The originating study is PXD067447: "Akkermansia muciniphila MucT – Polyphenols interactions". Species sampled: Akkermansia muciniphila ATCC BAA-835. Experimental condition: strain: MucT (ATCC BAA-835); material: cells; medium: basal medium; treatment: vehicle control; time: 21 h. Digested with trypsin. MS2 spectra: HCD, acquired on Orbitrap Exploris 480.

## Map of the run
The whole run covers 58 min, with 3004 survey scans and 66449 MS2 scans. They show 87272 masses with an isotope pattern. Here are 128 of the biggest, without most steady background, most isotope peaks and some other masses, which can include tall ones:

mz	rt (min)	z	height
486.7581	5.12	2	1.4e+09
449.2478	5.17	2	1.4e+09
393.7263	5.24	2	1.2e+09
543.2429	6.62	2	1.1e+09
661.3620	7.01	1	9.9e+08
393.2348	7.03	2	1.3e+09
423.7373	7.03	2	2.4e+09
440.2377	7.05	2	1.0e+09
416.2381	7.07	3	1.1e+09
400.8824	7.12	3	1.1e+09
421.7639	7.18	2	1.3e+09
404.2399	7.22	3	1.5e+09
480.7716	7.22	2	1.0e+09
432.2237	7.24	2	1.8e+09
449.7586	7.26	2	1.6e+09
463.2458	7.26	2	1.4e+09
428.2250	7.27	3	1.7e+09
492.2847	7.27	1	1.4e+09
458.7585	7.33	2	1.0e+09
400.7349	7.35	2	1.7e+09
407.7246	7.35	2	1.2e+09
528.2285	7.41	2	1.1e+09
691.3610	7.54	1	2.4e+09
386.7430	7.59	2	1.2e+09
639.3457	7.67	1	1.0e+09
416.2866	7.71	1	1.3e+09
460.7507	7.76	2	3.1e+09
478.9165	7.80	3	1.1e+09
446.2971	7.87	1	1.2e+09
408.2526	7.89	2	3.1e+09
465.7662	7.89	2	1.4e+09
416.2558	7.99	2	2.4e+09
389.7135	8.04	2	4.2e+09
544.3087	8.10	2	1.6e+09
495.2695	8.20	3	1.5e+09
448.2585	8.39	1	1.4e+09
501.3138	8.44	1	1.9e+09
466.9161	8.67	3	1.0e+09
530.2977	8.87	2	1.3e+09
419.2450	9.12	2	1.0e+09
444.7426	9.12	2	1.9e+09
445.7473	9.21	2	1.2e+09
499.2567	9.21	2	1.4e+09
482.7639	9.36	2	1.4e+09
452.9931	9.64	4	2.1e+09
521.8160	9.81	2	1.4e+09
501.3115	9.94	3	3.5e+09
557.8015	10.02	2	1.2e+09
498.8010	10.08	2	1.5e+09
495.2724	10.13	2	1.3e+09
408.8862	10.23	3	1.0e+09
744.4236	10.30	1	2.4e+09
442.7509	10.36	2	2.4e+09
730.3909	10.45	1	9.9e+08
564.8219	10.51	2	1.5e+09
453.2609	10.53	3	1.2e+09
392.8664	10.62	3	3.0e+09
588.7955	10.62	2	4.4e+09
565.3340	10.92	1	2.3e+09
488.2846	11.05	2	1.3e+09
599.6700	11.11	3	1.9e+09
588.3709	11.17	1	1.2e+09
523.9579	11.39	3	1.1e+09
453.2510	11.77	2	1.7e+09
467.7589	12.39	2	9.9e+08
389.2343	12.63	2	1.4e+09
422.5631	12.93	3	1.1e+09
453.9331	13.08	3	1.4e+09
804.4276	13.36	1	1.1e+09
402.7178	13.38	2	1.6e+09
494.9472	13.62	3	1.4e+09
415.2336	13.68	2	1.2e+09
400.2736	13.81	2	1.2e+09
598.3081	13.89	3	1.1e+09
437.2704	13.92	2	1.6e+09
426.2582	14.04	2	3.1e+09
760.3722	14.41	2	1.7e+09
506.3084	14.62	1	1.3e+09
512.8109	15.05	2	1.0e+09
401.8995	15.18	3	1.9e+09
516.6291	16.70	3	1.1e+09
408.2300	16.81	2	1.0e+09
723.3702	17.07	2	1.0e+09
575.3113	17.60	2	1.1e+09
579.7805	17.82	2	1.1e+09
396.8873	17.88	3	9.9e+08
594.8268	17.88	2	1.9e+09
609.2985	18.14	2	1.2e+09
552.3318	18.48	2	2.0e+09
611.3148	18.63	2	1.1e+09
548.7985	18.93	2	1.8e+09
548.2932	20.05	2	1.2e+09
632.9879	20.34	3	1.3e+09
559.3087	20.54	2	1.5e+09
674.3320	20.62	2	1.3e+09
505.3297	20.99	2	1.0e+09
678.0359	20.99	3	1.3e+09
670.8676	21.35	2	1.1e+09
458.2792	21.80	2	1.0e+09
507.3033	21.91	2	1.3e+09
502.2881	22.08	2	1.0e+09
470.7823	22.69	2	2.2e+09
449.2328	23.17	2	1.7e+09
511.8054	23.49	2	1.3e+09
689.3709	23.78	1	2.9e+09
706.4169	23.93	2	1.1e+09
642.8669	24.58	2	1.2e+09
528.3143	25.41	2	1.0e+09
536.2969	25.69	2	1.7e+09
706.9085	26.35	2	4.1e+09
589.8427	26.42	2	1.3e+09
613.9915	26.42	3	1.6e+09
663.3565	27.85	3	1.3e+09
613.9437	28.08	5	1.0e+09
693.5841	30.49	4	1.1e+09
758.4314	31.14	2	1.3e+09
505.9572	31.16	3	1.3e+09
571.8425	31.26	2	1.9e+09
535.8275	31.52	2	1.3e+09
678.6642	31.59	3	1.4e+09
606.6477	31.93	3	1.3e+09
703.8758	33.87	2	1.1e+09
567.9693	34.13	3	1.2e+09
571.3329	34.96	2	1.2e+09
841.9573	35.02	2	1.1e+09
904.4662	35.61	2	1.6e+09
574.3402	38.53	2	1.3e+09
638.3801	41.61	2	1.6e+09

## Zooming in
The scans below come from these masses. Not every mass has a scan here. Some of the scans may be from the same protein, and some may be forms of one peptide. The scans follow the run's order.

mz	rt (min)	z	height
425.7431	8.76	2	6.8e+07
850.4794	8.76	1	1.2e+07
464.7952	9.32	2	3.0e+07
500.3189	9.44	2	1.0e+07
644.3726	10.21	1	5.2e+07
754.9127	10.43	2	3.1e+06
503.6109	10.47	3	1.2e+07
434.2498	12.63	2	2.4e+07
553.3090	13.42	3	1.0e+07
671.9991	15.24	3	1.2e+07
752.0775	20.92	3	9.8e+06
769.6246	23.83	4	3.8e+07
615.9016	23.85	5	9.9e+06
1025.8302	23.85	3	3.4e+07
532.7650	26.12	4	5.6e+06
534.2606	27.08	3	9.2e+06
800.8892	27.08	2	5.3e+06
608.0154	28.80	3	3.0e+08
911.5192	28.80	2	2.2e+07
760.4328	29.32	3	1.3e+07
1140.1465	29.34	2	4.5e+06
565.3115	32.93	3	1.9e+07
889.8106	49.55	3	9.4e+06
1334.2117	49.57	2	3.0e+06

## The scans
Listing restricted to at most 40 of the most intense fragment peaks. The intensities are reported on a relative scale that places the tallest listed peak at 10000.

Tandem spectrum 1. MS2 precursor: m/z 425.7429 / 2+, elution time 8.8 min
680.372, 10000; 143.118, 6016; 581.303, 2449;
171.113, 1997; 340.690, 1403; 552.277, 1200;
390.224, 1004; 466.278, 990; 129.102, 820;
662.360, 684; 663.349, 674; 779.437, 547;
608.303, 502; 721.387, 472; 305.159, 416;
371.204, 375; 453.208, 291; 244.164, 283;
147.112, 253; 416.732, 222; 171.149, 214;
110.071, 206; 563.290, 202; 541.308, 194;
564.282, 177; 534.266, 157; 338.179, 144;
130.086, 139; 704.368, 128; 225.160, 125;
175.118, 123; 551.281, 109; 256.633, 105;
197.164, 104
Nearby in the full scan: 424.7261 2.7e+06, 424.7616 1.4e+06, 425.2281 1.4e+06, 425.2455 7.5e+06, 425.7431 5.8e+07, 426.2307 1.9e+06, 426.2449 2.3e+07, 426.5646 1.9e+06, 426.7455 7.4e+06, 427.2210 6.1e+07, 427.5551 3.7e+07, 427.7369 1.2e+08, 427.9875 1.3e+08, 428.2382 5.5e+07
Rank 1: AVVDRYK (99%)
Ions assigned: 680.372 (y5); 143.118 (a2); 581.303 (y4); 171.113 (b2); 340.690 (y5++); 390.224 (y6++); 466.278 (y3); 129.102 (y1-H2O); 662.360 (y5-H2O); 663.349 (y5-NH3); 779.437 (y6); 371.204 (internal VDR); 147.112 (y1); 416.732 (precursor-H2O++); 563.290 (y4-H2O); 541.308 (b5); 564.282 (y4-NH3); 534.266 (internal VDRY); 130.086 (y1-NH3); 704.368 (b6)

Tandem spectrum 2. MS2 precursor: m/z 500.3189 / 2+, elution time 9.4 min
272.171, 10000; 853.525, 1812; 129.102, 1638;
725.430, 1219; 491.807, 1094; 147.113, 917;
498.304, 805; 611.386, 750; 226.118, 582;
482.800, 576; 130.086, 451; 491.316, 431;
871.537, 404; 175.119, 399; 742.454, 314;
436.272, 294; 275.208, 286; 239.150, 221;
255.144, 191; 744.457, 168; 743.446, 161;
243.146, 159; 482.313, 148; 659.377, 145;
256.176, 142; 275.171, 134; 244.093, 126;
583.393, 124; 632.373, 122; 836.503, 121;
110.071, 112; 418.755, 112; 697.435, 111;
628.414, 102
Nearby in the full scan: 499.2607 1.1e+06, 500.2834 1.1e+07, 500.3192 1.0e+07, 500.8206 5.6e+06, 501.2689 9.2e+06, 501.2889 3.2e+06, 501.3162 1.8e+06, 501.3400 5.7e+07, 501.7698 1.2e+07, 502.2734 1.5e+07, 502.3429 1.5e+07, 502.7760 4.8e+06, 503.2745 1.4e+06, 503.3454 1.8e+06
Rank 1: VRIEINKK (99%)
Ions assigned: 853.525 (b7); 129.102 (y1-H2O); 725.430 (b6); 491.807 (precursor-NH3++); 147.113 (y1); 498.304 (b4); 611.386 (b5); 130.086 (y1-NH3); 491.316 (precursor-H2O++); 275.208 (y2); 239.150 (b2-NH3); 744.457 (y6); 256.176 (b2); 583.393 (a5); 836.503 (b7-NH3); 418.755 (b7-NH3++); 697.435 (a6)

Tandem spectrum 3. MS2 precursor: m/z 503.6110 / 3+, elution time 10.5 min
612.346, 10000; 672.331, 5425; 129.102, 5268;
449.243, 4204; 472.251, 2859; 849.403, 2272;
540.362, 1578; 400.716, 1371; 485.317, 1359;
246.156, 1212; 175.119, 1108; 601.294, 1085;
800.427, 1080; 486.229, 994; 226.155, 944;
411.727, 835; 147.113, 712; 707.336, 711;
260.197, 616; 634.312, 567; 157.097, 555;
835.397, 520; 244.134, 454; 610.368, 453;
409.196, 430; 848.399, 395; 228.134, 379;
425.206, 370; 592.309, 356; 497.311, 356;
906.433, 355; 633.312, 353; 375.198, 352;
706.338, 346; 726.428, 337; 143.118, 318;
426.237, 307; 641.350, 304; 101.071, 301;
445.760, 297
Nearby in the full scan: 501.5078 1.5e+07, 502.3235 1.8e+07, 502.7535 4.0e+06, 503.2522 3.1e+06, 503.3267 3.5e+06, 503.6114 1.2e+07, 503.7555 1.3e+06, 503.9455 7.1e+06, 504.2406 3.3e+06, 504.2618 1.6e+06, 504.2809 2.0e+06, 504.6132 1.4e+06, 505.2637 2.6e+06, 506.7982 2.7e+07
Rank 1: GGIIRDPKAEPEAR (99%)
Ions assigned: 612.346 (b6); 672.331 (y6); 449.243 (y8++); 472.251 (y4); 400.716 (y7++); 246.156 (y2); 175.119 (y1); 601.294 (y5); 800.427 (y7); 226.155 (internal PK); 228.134 (b3); 375.198 (y3); 426.237 (internal PKAE); 641.350 (y11++); 445.760 (b9-H2O++)

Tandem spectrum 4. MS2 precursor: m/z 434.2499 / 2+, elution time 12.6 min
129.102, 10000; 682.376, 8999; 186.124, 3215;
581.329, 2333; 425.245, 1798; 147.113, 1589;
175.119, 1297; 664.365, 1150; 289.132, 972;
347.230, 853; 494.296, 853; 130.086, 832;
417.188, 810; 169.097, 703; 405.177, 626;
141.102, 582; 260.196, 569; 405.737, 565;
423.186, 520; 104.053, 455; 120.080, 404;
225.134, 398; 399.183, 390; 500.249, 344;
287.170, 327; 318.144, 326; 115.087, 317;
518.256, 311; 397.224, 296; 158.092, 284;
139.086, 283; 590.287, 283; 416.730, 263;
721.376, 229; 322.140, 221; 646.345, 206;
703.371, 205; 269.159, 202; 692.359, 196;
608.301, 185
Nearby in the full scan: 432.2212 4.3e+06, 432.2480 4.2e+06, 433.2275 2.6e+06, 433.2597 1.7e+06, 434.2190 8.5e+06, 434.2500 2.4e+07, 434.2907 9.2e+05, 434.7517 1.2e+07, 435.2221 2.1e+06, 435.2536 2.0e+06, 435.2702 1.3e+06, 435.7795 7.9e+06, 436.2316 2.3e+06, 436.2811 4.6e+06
Rank 1: GKTSFSLK (99%)
Ions assigned: 129.102 (y1-H2O); 682.376 (y6); 186.124 (b2); 581.329 (y5); 425.245 (precursor-H2O++); 147.113 (y1); 664.365 (y6-H2O); 347.230 (y3); 494.296 (y4); 130.086 (y1-NH3); 169.097 (b2-NH3); 260.196 (y2); 405.737 (y7++); 423.186 (internal TSFS); 120.080 (imm F); 287.170 (b3); 397.224 (y7-NH3++); 590.287 (b6-H2O); 721.376 (b7); 322.140 (internal SFS); 703.371 (b7-H2O); 269.159 (b3-H2O); 608.301 (b6)

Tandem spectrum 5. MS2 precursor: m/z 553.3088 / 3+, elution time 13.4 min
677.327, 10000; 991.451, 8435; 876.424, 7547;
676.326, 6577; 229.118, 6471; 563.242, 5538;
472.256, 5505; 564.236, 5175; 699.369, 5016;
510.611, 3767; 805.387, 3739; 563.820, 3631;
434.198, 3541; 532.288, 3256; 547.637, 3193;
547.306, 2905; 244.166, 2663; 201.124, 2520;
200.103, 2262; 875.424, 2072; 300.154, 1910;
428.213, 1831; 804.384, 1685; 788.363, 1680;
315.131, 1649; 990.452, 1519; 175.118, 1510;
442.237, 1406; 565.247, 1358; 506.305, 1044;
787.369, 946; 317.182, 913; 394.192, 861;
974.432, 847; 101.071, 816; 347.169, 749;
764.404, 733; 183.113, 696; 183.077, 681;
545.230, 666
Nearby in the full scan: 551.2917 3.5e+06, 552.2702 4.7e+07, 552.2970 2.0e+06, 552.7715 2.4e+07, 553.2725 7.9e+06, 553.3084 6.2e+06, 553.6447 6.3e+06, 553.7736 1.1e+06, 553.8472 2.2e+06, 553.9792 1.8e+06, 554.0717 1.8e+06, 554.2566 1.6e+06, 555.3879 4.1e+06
Rank 1: IFRDDRGGIIRDPK (60%); alternatively something else (40%)
Ions assigned: 699.369 (b12-NH3++); 563.820 (y10++); 532.288 (b4); 547.637 (precursor-NH3+++); 547.306 (precursor-H2O+++); 244.166 (y2); 506.305 (y9++); 764.404 (y13-NH3++)
Likely interfering peptide: IDAQLESGDR, charge 2, m/z 552.27; its peaks: 175.118 (y1); 229.118 (b2); 300.154 (b3); 347.169 (y3); 428.213 (b4); 434.198 (y4); 563.242 (y5); 676.326 (y6); 804.384 (y7); 875.424 (y8); 990.452 (y9)

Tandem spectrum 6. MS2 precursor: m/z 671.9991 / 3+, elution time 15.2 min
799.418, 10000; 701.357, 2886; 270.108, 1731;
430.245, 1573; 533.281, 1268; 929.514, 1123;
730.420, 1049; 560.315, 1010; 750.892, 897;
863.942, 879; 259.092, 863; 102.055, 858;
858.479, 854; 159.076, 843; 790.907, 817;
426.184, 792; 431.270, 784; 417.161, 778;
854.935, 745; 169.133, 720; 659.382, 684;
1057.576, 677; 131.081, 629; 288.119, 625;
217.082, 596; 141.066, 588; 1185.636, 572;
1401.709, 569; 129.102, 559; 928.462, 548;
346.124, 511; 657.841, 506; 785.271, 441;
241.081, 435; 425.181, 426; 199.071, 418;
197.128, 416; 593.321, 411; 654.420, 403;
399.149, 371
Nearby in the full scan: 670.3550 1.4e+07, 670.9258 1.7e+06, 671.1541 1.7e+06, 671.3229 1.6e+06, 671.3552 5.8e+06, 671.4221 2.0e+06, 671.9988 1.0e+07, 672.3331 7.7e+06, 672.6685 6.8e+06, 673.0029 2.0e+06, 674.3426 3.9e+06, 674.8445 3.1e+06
Rank 1: ASEEPVSEQQAQAVEGARK (99%)
Ions assigned: 799.418 (y15++); 701.357 (y13++); 270.108 (b3-H2O); 929.514 (y9); 730.420 (y7); 560.315 (y5); 750.892 (y14++); 863.942 (y16++); 259.092 (internal EE); 102.055 (imm E); 858.479 (y8); 159.076 (b2); 790.907 (y15-NH3++); 431.270 (y4); 417.161 (b4); 854.935 (y16-H2O++); 169.133 (internal PV-CO); 659.382 (y6); 1057.576 (y10); 131.081 (a2); 288.119 (b3); 217.082 (internal SE); 141.066 (b2-H2O); 1185.636 (y11); 1401.709 (y13); 129.102 (y1-H2O); 928.462 (y17++); 346.124 (internal SEE); 657.841 (y12++); 241.081 (internal EE-H2O); 199.071 (internal SE-H2O); 197.128 (internal PV); 593.321 (y11++); 399.149 (b4-H2O)

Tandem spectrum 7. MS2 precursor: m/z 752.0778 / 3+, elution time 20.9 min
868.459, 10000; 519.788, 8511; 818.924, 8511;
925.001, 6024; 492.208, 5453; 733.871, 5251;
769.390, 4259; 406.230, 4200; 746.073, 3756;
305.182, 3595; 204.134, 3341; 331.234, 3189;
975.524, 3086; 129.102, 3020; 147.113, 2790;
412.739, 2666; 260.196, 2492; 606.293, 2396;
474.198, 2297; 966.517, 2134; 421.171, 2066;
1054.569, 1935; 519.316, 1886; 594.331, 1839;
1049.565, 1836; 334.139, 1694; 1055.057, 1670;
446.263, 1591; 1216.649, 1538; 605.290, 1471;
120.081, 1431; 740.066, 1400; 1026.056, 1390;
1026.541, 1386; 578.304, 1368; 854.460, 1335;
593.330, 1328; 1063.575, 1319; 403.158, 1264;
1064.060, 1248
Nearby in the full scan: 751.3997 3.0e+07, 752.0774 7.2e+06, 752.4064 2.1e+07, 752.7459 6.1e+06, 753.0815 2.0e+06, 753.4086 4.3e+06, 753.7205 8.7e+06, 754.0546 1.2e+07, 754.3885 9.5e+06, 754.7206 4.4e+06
Rank 1: RPVSRLDVDQQGDAVVITTGK (99%)
Ions assigned: 868.459 (b16++); 519.788 (b9++); 818.924 (b15++); 925.001 (b17++); 733.871 (b13++); 769.390 (b14++); 406.230 (y4); 746.073 (precursor-H2O+++); 305.182 (y3); 204.134 (y2); 975.524 (b18++); 129.102 (y1-H2O); 147.113 (y1); 412.739 (b7++); 966.517 (b18-H2O++); 519.316 (y5); 1049.565 (y20++); 1216.649 (y12); 1026.056 (b19++)

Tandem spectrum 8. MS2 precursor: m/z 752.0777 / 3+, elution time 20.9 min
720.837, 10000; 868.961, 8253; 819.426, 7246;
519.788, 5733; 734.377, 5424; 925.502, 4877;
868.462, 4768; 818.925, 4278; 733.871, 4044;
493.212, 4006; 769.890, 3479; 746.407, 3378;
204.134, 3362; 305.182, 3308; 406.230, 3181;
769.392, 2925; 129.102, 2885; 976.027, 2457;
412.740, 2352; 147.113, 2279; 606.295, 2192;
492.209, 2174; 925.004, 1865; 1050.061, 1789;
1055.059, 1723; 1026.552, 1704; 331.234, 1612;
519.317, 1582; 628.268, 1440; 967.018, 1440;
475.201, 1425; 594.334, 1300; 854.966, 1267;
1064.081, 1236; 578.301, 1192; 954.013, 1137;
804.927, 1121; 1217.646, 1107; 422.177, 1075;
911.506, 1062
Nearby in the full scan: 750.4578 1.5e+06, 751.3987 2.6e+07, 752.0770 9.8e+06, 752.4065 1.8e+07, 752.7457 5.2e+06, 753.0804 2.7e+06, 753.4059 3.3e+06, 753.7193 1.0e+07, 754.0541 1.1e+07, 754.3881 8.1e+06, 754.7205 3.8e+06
The same precursor as scan 7 and at about the same time. The peaks in common include scan 7's b15++, b16++, b17++, y1, y2, y3, y4 and y5.
Rank 1: RPVSRLDVDQQGDAVVITTGK (99%)
Ions assigned: 868.961 (b16++ iso1); 819.426 (b15++ iso1); 519.788 (b9++); 734.377 (b13++ iso1); 868.462 (b16++); 818.925 (b15++); 733.871 (b13++); 769.890 (b14++ iso1); 746.407 (precursor-NH3+++); 204.134 (y2); 305.182 (y3); 406.230 (y4); 769.392 (b14++); 129.102 (y1-H2O); 412.740 (b7++); 147.113 (y1); 925.004 (b17++); 519.317 (y5); 967.018 (b18-NH3++)

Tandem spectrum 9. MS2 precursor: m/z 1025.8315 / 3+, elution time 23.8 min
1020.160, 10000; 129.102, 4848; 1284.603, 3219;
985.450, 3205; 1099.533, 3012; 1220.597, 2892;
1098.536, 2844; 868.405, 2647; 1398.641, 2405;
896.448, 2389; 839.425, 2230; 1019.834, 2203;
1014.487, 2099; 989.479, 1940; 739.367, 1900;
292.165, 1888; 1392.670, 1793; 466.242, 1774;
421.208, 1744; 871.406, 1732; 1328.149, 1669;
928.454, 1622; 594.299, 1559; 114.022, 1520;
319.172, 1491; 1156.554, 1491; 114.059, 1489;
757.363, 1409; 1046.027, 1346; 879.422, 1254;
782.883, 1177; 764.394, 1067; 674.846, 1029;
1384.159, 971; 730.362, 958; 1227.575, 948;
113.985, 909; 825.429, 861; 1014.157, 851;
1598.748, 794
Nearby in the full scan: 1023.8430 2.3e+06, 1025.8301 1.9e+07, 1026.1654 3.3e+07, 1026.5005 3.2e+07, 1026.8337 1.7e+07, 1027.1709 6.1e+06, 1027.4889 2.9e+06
Rank 1: YKESQKDNGGIKESLNGELNNYQFSGR (99%)
Ions assigned: 1020.160 (precursor-NH3+++); 1284.603 (y11); 985.450 (y8); 1099.533 (y9 iso1); 1220.597 (b11); 1098.536 (y9); 1398.641 (y12); 896.448 (b16++); 839.425 (b15++); 1019.834 (precursor-H2O+++); 989.479 (b18++); 739.367 (b13++); 292.165 (b2); 1392.670 (y25++); 466.242 (y4); 421.208 (b3); 871.406 (y7); 1328.149 (y24++); 928.454 (y16++); 594.299 (y5); 319.172 (y3); 1156.554 (y21++); 757.363 (y6); 1046.027 (b19++); 879.422 (b7); 782.883 (b14++); 764.394 (b6); 674.846 (b12++); 1384.159 (y25-NH3++); 730.362 (b13-H2O++); 1227.575 (y10); 1598.748 (y14)

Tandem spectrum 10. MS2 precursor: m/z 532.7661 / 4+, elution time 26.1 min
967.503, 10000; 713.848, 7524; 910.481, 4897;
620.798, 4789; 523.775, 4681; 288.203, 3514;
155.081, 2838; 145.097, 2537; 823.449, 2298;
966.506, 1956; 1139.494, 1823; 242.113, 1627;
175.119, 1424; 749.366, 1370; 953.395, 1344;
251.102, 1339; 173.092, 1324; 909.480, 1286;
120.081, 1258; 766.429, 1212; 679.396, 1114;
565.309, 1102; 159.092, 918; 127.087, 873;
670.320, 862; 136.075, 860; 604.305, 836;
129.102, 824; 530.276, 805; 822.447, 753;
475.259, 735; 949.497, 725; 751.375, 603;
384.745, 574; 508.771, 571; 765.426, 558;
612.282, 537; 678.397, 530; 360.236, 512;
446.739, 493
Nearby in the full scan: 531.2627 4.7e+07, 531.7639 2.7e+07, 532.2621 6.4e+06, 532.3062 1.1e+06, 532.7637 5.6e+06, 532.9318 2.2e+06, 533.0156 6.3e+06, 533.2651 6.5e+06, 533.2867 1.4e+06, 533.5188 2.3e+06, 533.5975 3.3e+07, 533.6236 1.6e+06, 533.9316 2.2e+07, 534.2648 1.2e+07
Rank 1: DYWKEDEKGILFEDGKR (90%)
Ions assigned: 175.119 (y1); 251.102 (a2); 120.081 (imm F); 159.092 (y4+++); 136.075 (imm Y); 604.305 (y5); 475.259 (y4); 751.375 (y6); 360.236 (y3)

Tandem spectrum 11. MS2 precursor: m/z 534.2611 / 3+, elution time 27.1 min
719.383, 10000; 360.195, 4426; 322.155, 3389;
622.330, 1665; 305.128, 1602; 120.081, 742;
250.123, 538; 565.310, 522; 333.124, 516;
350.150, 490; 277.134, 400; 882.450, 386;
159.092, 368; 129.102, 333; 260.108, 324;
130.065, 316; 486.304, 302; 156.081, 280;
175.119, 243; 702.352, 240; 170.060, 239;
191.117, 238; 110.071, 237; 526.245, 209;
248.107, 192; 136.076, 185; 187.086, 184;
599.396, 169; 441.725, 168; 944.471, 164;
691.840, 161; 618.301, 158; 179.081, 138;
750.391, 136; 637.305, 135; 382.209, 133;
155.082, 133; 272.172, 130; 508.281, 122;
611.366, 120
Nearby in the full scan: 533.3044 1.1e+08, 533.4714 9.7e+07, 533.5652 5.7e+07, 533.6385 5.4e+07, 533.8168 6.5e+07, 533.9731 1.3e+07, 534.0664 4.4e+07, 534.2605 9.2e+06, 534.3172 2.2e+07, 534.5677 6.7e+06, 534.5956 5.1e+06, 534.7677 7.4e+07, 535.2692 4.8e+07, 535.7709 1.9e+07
Rank 1: FAFYQGHLNAYNR (90%)
Ions assigned: 120.081 (imm F); 175.119 (y1); 191.117 (a2); 110.071 (imm H); 136.076 (imm Y); 944.471 (y8); 691.840 (y11++); 618.301 (y10++); 750.391 (y6); 637.305 (y5)
Likely interfering peptide: WYPGGGIYR, charge 2, m/z 534.77; its peaks: 350.150 (b2); 565.310 (y5); 622.330 (y6); 719.383 (y7); 882.450 (y8)

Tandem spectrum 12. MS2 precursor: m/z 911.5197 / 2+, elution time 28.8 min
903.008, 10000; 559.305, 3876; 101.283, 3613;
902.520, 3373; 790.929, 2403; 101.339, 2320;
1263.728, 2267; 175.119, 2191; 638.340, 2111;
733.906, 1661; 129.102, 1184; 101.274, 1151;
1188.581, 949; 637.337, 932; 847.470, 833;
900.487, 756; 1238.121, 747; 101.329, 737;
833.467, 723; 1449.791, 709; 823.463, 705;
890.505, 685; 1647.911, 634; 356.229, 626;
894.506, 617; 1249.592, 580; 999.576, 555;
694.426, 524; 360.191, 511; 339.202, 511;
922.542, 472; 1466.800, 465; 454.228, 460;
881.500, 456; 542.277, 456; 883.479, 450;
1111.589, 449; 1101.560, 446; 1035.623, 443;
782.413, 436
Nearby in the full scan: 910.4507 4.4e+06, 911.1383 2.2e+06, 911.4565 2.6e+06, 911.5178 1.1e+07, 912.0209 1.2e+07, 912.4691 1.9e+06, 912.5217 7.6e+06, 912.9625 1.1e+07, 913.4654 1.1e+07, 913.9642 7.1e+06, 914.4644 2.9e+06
Rank 1: KINPAAVEVLLDNNRR (99%)
Ions assigned: 903.008 (precursor-NH3++); 559.305 (y4); 902.520 (precursor-H2O++); 790.929 (y14++); 1263.728 (b12); 175.119 (y1); 733.906 (y13++); 847.470 (y15++); 900.487 (y7); 1449.791 (y13-NH3); 823.463 (b8); 1647.911 (b15); 356.229 (b3); 999.576 (y8); 694.426 (b7); 339.202 (b3-NH3); 922.542 (b9); 1466.800 (y13); 542.277 (y4-NH3); 883.479 (y7-NH3); 1111.589 (y9-NH3); 1035.623 (b10); 782.413 (y14-NH3++)

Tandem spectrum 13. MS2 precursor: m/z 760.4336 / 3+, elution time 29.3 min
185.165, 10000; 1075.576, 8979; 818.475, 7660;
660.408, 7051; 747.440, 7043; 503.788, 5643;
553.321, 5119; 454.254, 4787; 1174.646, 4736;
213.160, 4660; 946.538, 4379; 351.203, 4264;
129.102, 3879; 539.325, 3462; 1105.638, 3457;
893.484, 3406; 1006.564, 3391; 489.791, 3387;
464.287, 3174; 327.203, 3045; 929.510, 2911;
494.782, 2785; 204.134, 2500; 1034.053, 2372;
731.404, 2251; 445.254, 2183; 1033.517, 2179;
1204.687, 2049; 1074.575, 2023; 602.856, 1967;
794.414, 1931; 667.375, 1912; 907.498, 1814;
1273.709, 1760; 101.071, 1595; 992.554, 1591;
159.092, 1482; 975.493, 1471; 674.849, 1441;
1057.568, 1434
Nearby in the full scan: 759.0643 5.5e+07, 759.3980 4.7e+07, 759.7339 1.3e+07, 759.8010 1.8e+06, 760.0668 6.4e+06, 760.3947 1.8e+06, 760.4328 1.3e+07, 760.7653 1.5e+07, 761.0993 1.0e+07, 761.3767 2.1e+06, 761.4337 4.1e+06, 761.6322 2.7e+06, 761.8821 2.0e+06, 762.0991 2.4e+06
Rank 1: VINLKDHSVVVEQASPVLFGK (99%)
Ions assigned: 185.165 (a2); 1075.576 (y10); 818.475 (y8); 660.408 (y6); 747.440 (y7); 503.788 (b9++); 553.321 (b10++); 454.254 (b8++); 1174.646 (y11); 213.160 (b2); 946.538 (y9); 351.203 (y3); 129.102 (y1-H2O); 1105.638 (b10); 1006.564 (b9); 464.287 (y4); 327.203 (b3); 929.510 (y9-NH3); 494.782 (b9-H2O++); 204.134 (y2); 731.404 (b13++); 602.856 (b11++); 667.375 (b12++); 907.498 (b8); 1273.709 (y12); 101.071 (imm Q); 1057.568 (y10-H2O)

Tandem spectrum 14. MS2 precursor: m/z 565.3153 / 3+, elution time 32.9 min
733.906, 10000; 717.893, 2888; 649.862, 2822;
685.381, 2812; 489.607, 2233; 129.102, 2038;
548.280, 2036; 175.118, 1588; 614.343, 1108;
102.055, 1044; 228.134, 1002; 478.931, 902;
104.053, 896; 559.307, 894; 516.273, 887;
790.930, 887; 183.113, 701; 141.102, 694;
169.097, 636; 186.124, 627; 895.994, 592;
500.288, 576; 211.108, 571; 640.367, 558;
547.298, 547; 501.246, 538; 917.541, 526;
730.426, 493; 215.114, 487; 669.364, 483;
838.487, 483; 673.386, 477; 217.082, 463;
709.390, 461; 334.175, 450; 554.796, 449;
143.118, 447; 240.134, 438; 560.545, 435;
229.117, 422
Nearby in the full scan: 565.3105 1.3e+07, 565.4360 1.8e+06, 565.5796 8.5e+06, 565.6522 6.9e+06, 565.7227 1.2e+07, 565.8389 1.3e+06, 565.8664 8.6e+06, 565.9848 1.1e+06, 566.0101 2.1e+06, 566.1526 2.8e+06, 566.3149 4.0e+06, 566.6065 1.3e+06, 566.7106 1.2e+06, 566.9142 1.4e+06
Compared with scan 12, this peptide measures about 128.10 Da lighter. The peaks in common include scan 12's y1, y4, y13++ and y14++. Moved by the same mass: scan 12's b3 to 228.134 (b2 here).
Rank 1: INPAAVEVLLDNNRR (99%)
Ions assigned: 733.906 (y13++); 649.862 (y11++); 685.381 (y12++); 489.607 (y13+++); 175.118 (y1); 614.343 (y10++); 102.055 (imm E); 228.134 (b2); 559.307 (y4); 790.930 (y14++); 141.102 (internal PA-CO); 169.097 (internal PA); 500.288 (y8++); 211.108 (b2-NH3); 240.134 (internal PAA); 229.117 (internal VE)

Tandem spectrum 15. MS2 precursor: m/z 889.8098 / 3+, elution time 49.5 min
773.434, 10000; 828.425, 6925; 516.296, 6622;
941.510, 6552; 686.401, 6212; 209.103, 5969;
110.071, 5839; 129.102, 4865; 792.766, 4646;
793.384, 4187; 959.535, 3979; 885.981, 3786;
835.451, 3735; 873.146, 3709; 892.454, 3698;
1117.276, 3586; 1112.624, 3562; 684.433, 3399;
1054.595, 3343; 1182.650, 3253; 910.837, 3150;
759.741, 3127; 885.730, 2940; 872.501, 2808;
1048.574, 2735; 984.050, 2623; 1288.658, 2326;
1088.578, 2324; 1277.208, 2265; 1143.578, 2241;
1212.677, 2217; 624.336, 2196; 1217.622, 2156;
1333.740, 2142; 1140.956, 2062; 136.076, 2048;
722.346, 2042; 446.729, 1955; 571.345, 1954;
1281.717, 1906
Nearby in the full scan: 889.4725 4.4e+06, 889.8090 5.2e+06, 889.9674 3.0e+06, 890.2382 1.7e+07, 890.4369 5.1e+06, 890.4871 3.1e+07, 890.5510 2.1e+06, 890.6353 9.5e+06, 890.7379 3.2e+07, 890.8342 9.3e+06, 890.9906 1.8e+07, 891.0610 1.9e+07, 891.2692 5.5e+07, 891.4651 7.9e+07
Rank 1: LKSELLPYAYSIAEESVSGLPMIR picked at isotope +1 (90%)
Ions assigned: 773.434 (y7); 516.296 (y4); 686.401 (y6); 959.535 (y9); 684.433 (b6); 872.501 (y8); 1288.658 (y12); 1088.578 (y10); 624.336 (b11-H2O++); 1217.622 (y11); 136.076 (imm Y); 571.345 (b5)
Likely interfering peptide: HAEEALAAVLESIKEGVKESGKVQIIGFGTFATK, charge 4, m/z 890.24; its peaks: 209.103 (b2); 722.346 (b7); 793.384 (b8); 828.425 (y8); 892.454 (b9); 941.510 (y9); 1054.595 (y10); 1182.650 (y11); 1281.717 (y12)

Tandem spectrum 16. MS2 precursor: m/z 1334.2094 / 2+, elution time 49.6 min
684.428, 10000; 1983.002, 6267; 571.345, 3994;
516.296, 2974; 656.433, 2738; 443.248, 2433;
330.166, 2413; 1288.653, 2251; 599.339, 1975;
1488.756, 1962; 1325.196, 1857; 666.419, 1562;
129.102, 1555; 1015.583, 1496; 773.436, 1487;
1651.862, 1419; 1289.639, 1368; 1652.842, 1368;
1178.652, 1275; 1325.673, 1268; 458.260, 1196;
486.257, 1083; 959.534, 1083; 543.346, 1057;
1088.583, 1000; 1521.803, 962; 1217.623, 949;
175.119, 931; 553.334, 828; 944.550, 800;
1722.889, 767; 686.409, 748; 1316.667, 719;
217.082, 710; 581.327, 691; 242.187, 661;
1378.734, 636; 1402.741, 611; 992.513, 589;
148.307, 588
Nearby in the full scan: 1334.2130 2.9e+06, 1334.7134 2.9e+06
Rank 1: LKSELLPYAYSIAEESVSGLPMIR picked at isotope +1 (90%)
Ions assigned: 684.428 (b6); 1983.002 (y18); 571.345 (b5); 516.296 (y4); 656.433 (a6); 443.248 (internal SELL); 330.166 (internal SEL); 1288.653 (y12); 1488.756 (y14); 1325.196 (precursor-NH3++); 666.419 (b6-H2O); 1015.583 (b9); 773.436 (y7); 1651.862 (y15); 1178.652 (b10); 458.260 (b4); 959.534 (y9); 1088.583 (y10); 1217.623 (y11); 175.119 (y1); 553.334 (b5-H2O); 944.550 (b8); 1722.889 (y16); 686.409 (y6); 217.082 (internal SE); 242.187 (b2); 1378.734 (b12)

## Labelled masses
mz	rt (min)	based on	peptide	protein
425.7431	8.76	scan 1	AVVDRYK	Glycoside hydrolase family 31 (B2UQU9)
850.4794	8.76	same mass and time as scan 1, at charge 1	AVVDRYK	Glycoside hydrolase family 31 (B2UQU9)
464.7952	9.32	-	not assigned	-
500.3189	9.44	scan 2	VRIEINKK	Glycoside hydrolase family 31 (B2UQU9)
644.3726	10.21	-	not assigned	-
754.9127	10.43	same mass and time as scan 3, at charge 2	GGIIRDPKAEPEAR	Glycoside hydrolase family 31 (B2UQU9)
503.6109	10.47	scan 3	GGIIRDPKAEPEAR	Glycoside hydrolase family 31 (B2UQU9)
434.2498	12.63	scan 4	GKTSFSLK	Glycoside hydrolase family 31 (B2UQU9)
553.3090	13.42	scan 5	IFRDDRGGIIRDPK (uncertain)	Glycoside hydrolase family 31 (B2UQU9), if the peptide is right
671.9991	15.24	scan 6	ASEEPVSEQQAQAVEGARK	Glycoside hydrolase family 31 (B2UQU9)
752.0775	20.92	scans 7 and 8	RPVSRLDVDQQGDAVVITTGK	Glycoside hydrolase family 31 (B2UQU9)
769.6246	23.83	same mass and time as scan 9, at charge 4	YKESQKDNGGIKESLNGELNNYQFSGR	Glycoside hydrolase family 31 (B2UQU9)
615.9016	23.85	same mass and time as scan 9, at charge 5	YKESQKDNGGIKESLNGELNNYQFSGR	Glycoside hydrolase family 31 (B2UQU9)
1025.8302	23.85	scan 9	YKESQKDNGGIKESLNGELNNYQFSGR	Glycoside hydrolase family 31 (B2UQU9)
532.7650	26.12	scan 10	DYWKEDEKGILFEDGKR	Glycoside hydrolase family 31 (B2UQU9)
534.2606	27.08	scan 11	FAFYQGHLNAYNR	Glycoside hydrolase family 31 (B2UQU9)
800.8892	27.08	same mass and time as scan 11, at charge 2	FAFYQGHLNAYNR	Glycoside hydrolase family 31 (B2UQU9)
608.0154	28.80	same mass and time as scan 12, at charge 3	KINPAAVEVLLDNNRR	Glycoside hydrolase family 31 (B2UQU9)
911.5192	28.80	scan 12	KINPAAVEVLLDNNRR	Glycoside hydrolase family 31 (B2UQU9)
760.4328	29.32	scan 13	VINLKDHSVVVEQASPVLFGK	Glycoside hydrolase family 31 (B2UQU9)
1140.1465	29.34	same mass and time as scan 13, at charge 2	VINLKDHSVVVEQASPVLFGK	Glycoside hydrolase family 31 (B2UQU9)
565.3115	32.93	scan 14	INPAAVEVLLDNNRR	Glycoside hydrolase family 31 (B2UQU9)
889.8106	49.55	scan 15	LKSELLPYAYSIAEESVSGLPMIR picked at isotope +1	-
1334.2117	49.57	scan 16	LKSELLPYAYSIAEESVSGLPMIR picked at isotope +1	-

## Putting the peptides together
- Scans 1, 2, 3, 4, 6, 7, 8, 9, 10, 11, 12, 13 and 14: 12 peptides of Glycoside hydrolase family 31 (Amuc_1008, B2UQU9). These scans cover residues 31-64, 83-96, 104-132, 138-166 and 277-340 of its 1311 residues. Scan 5 may belong here too.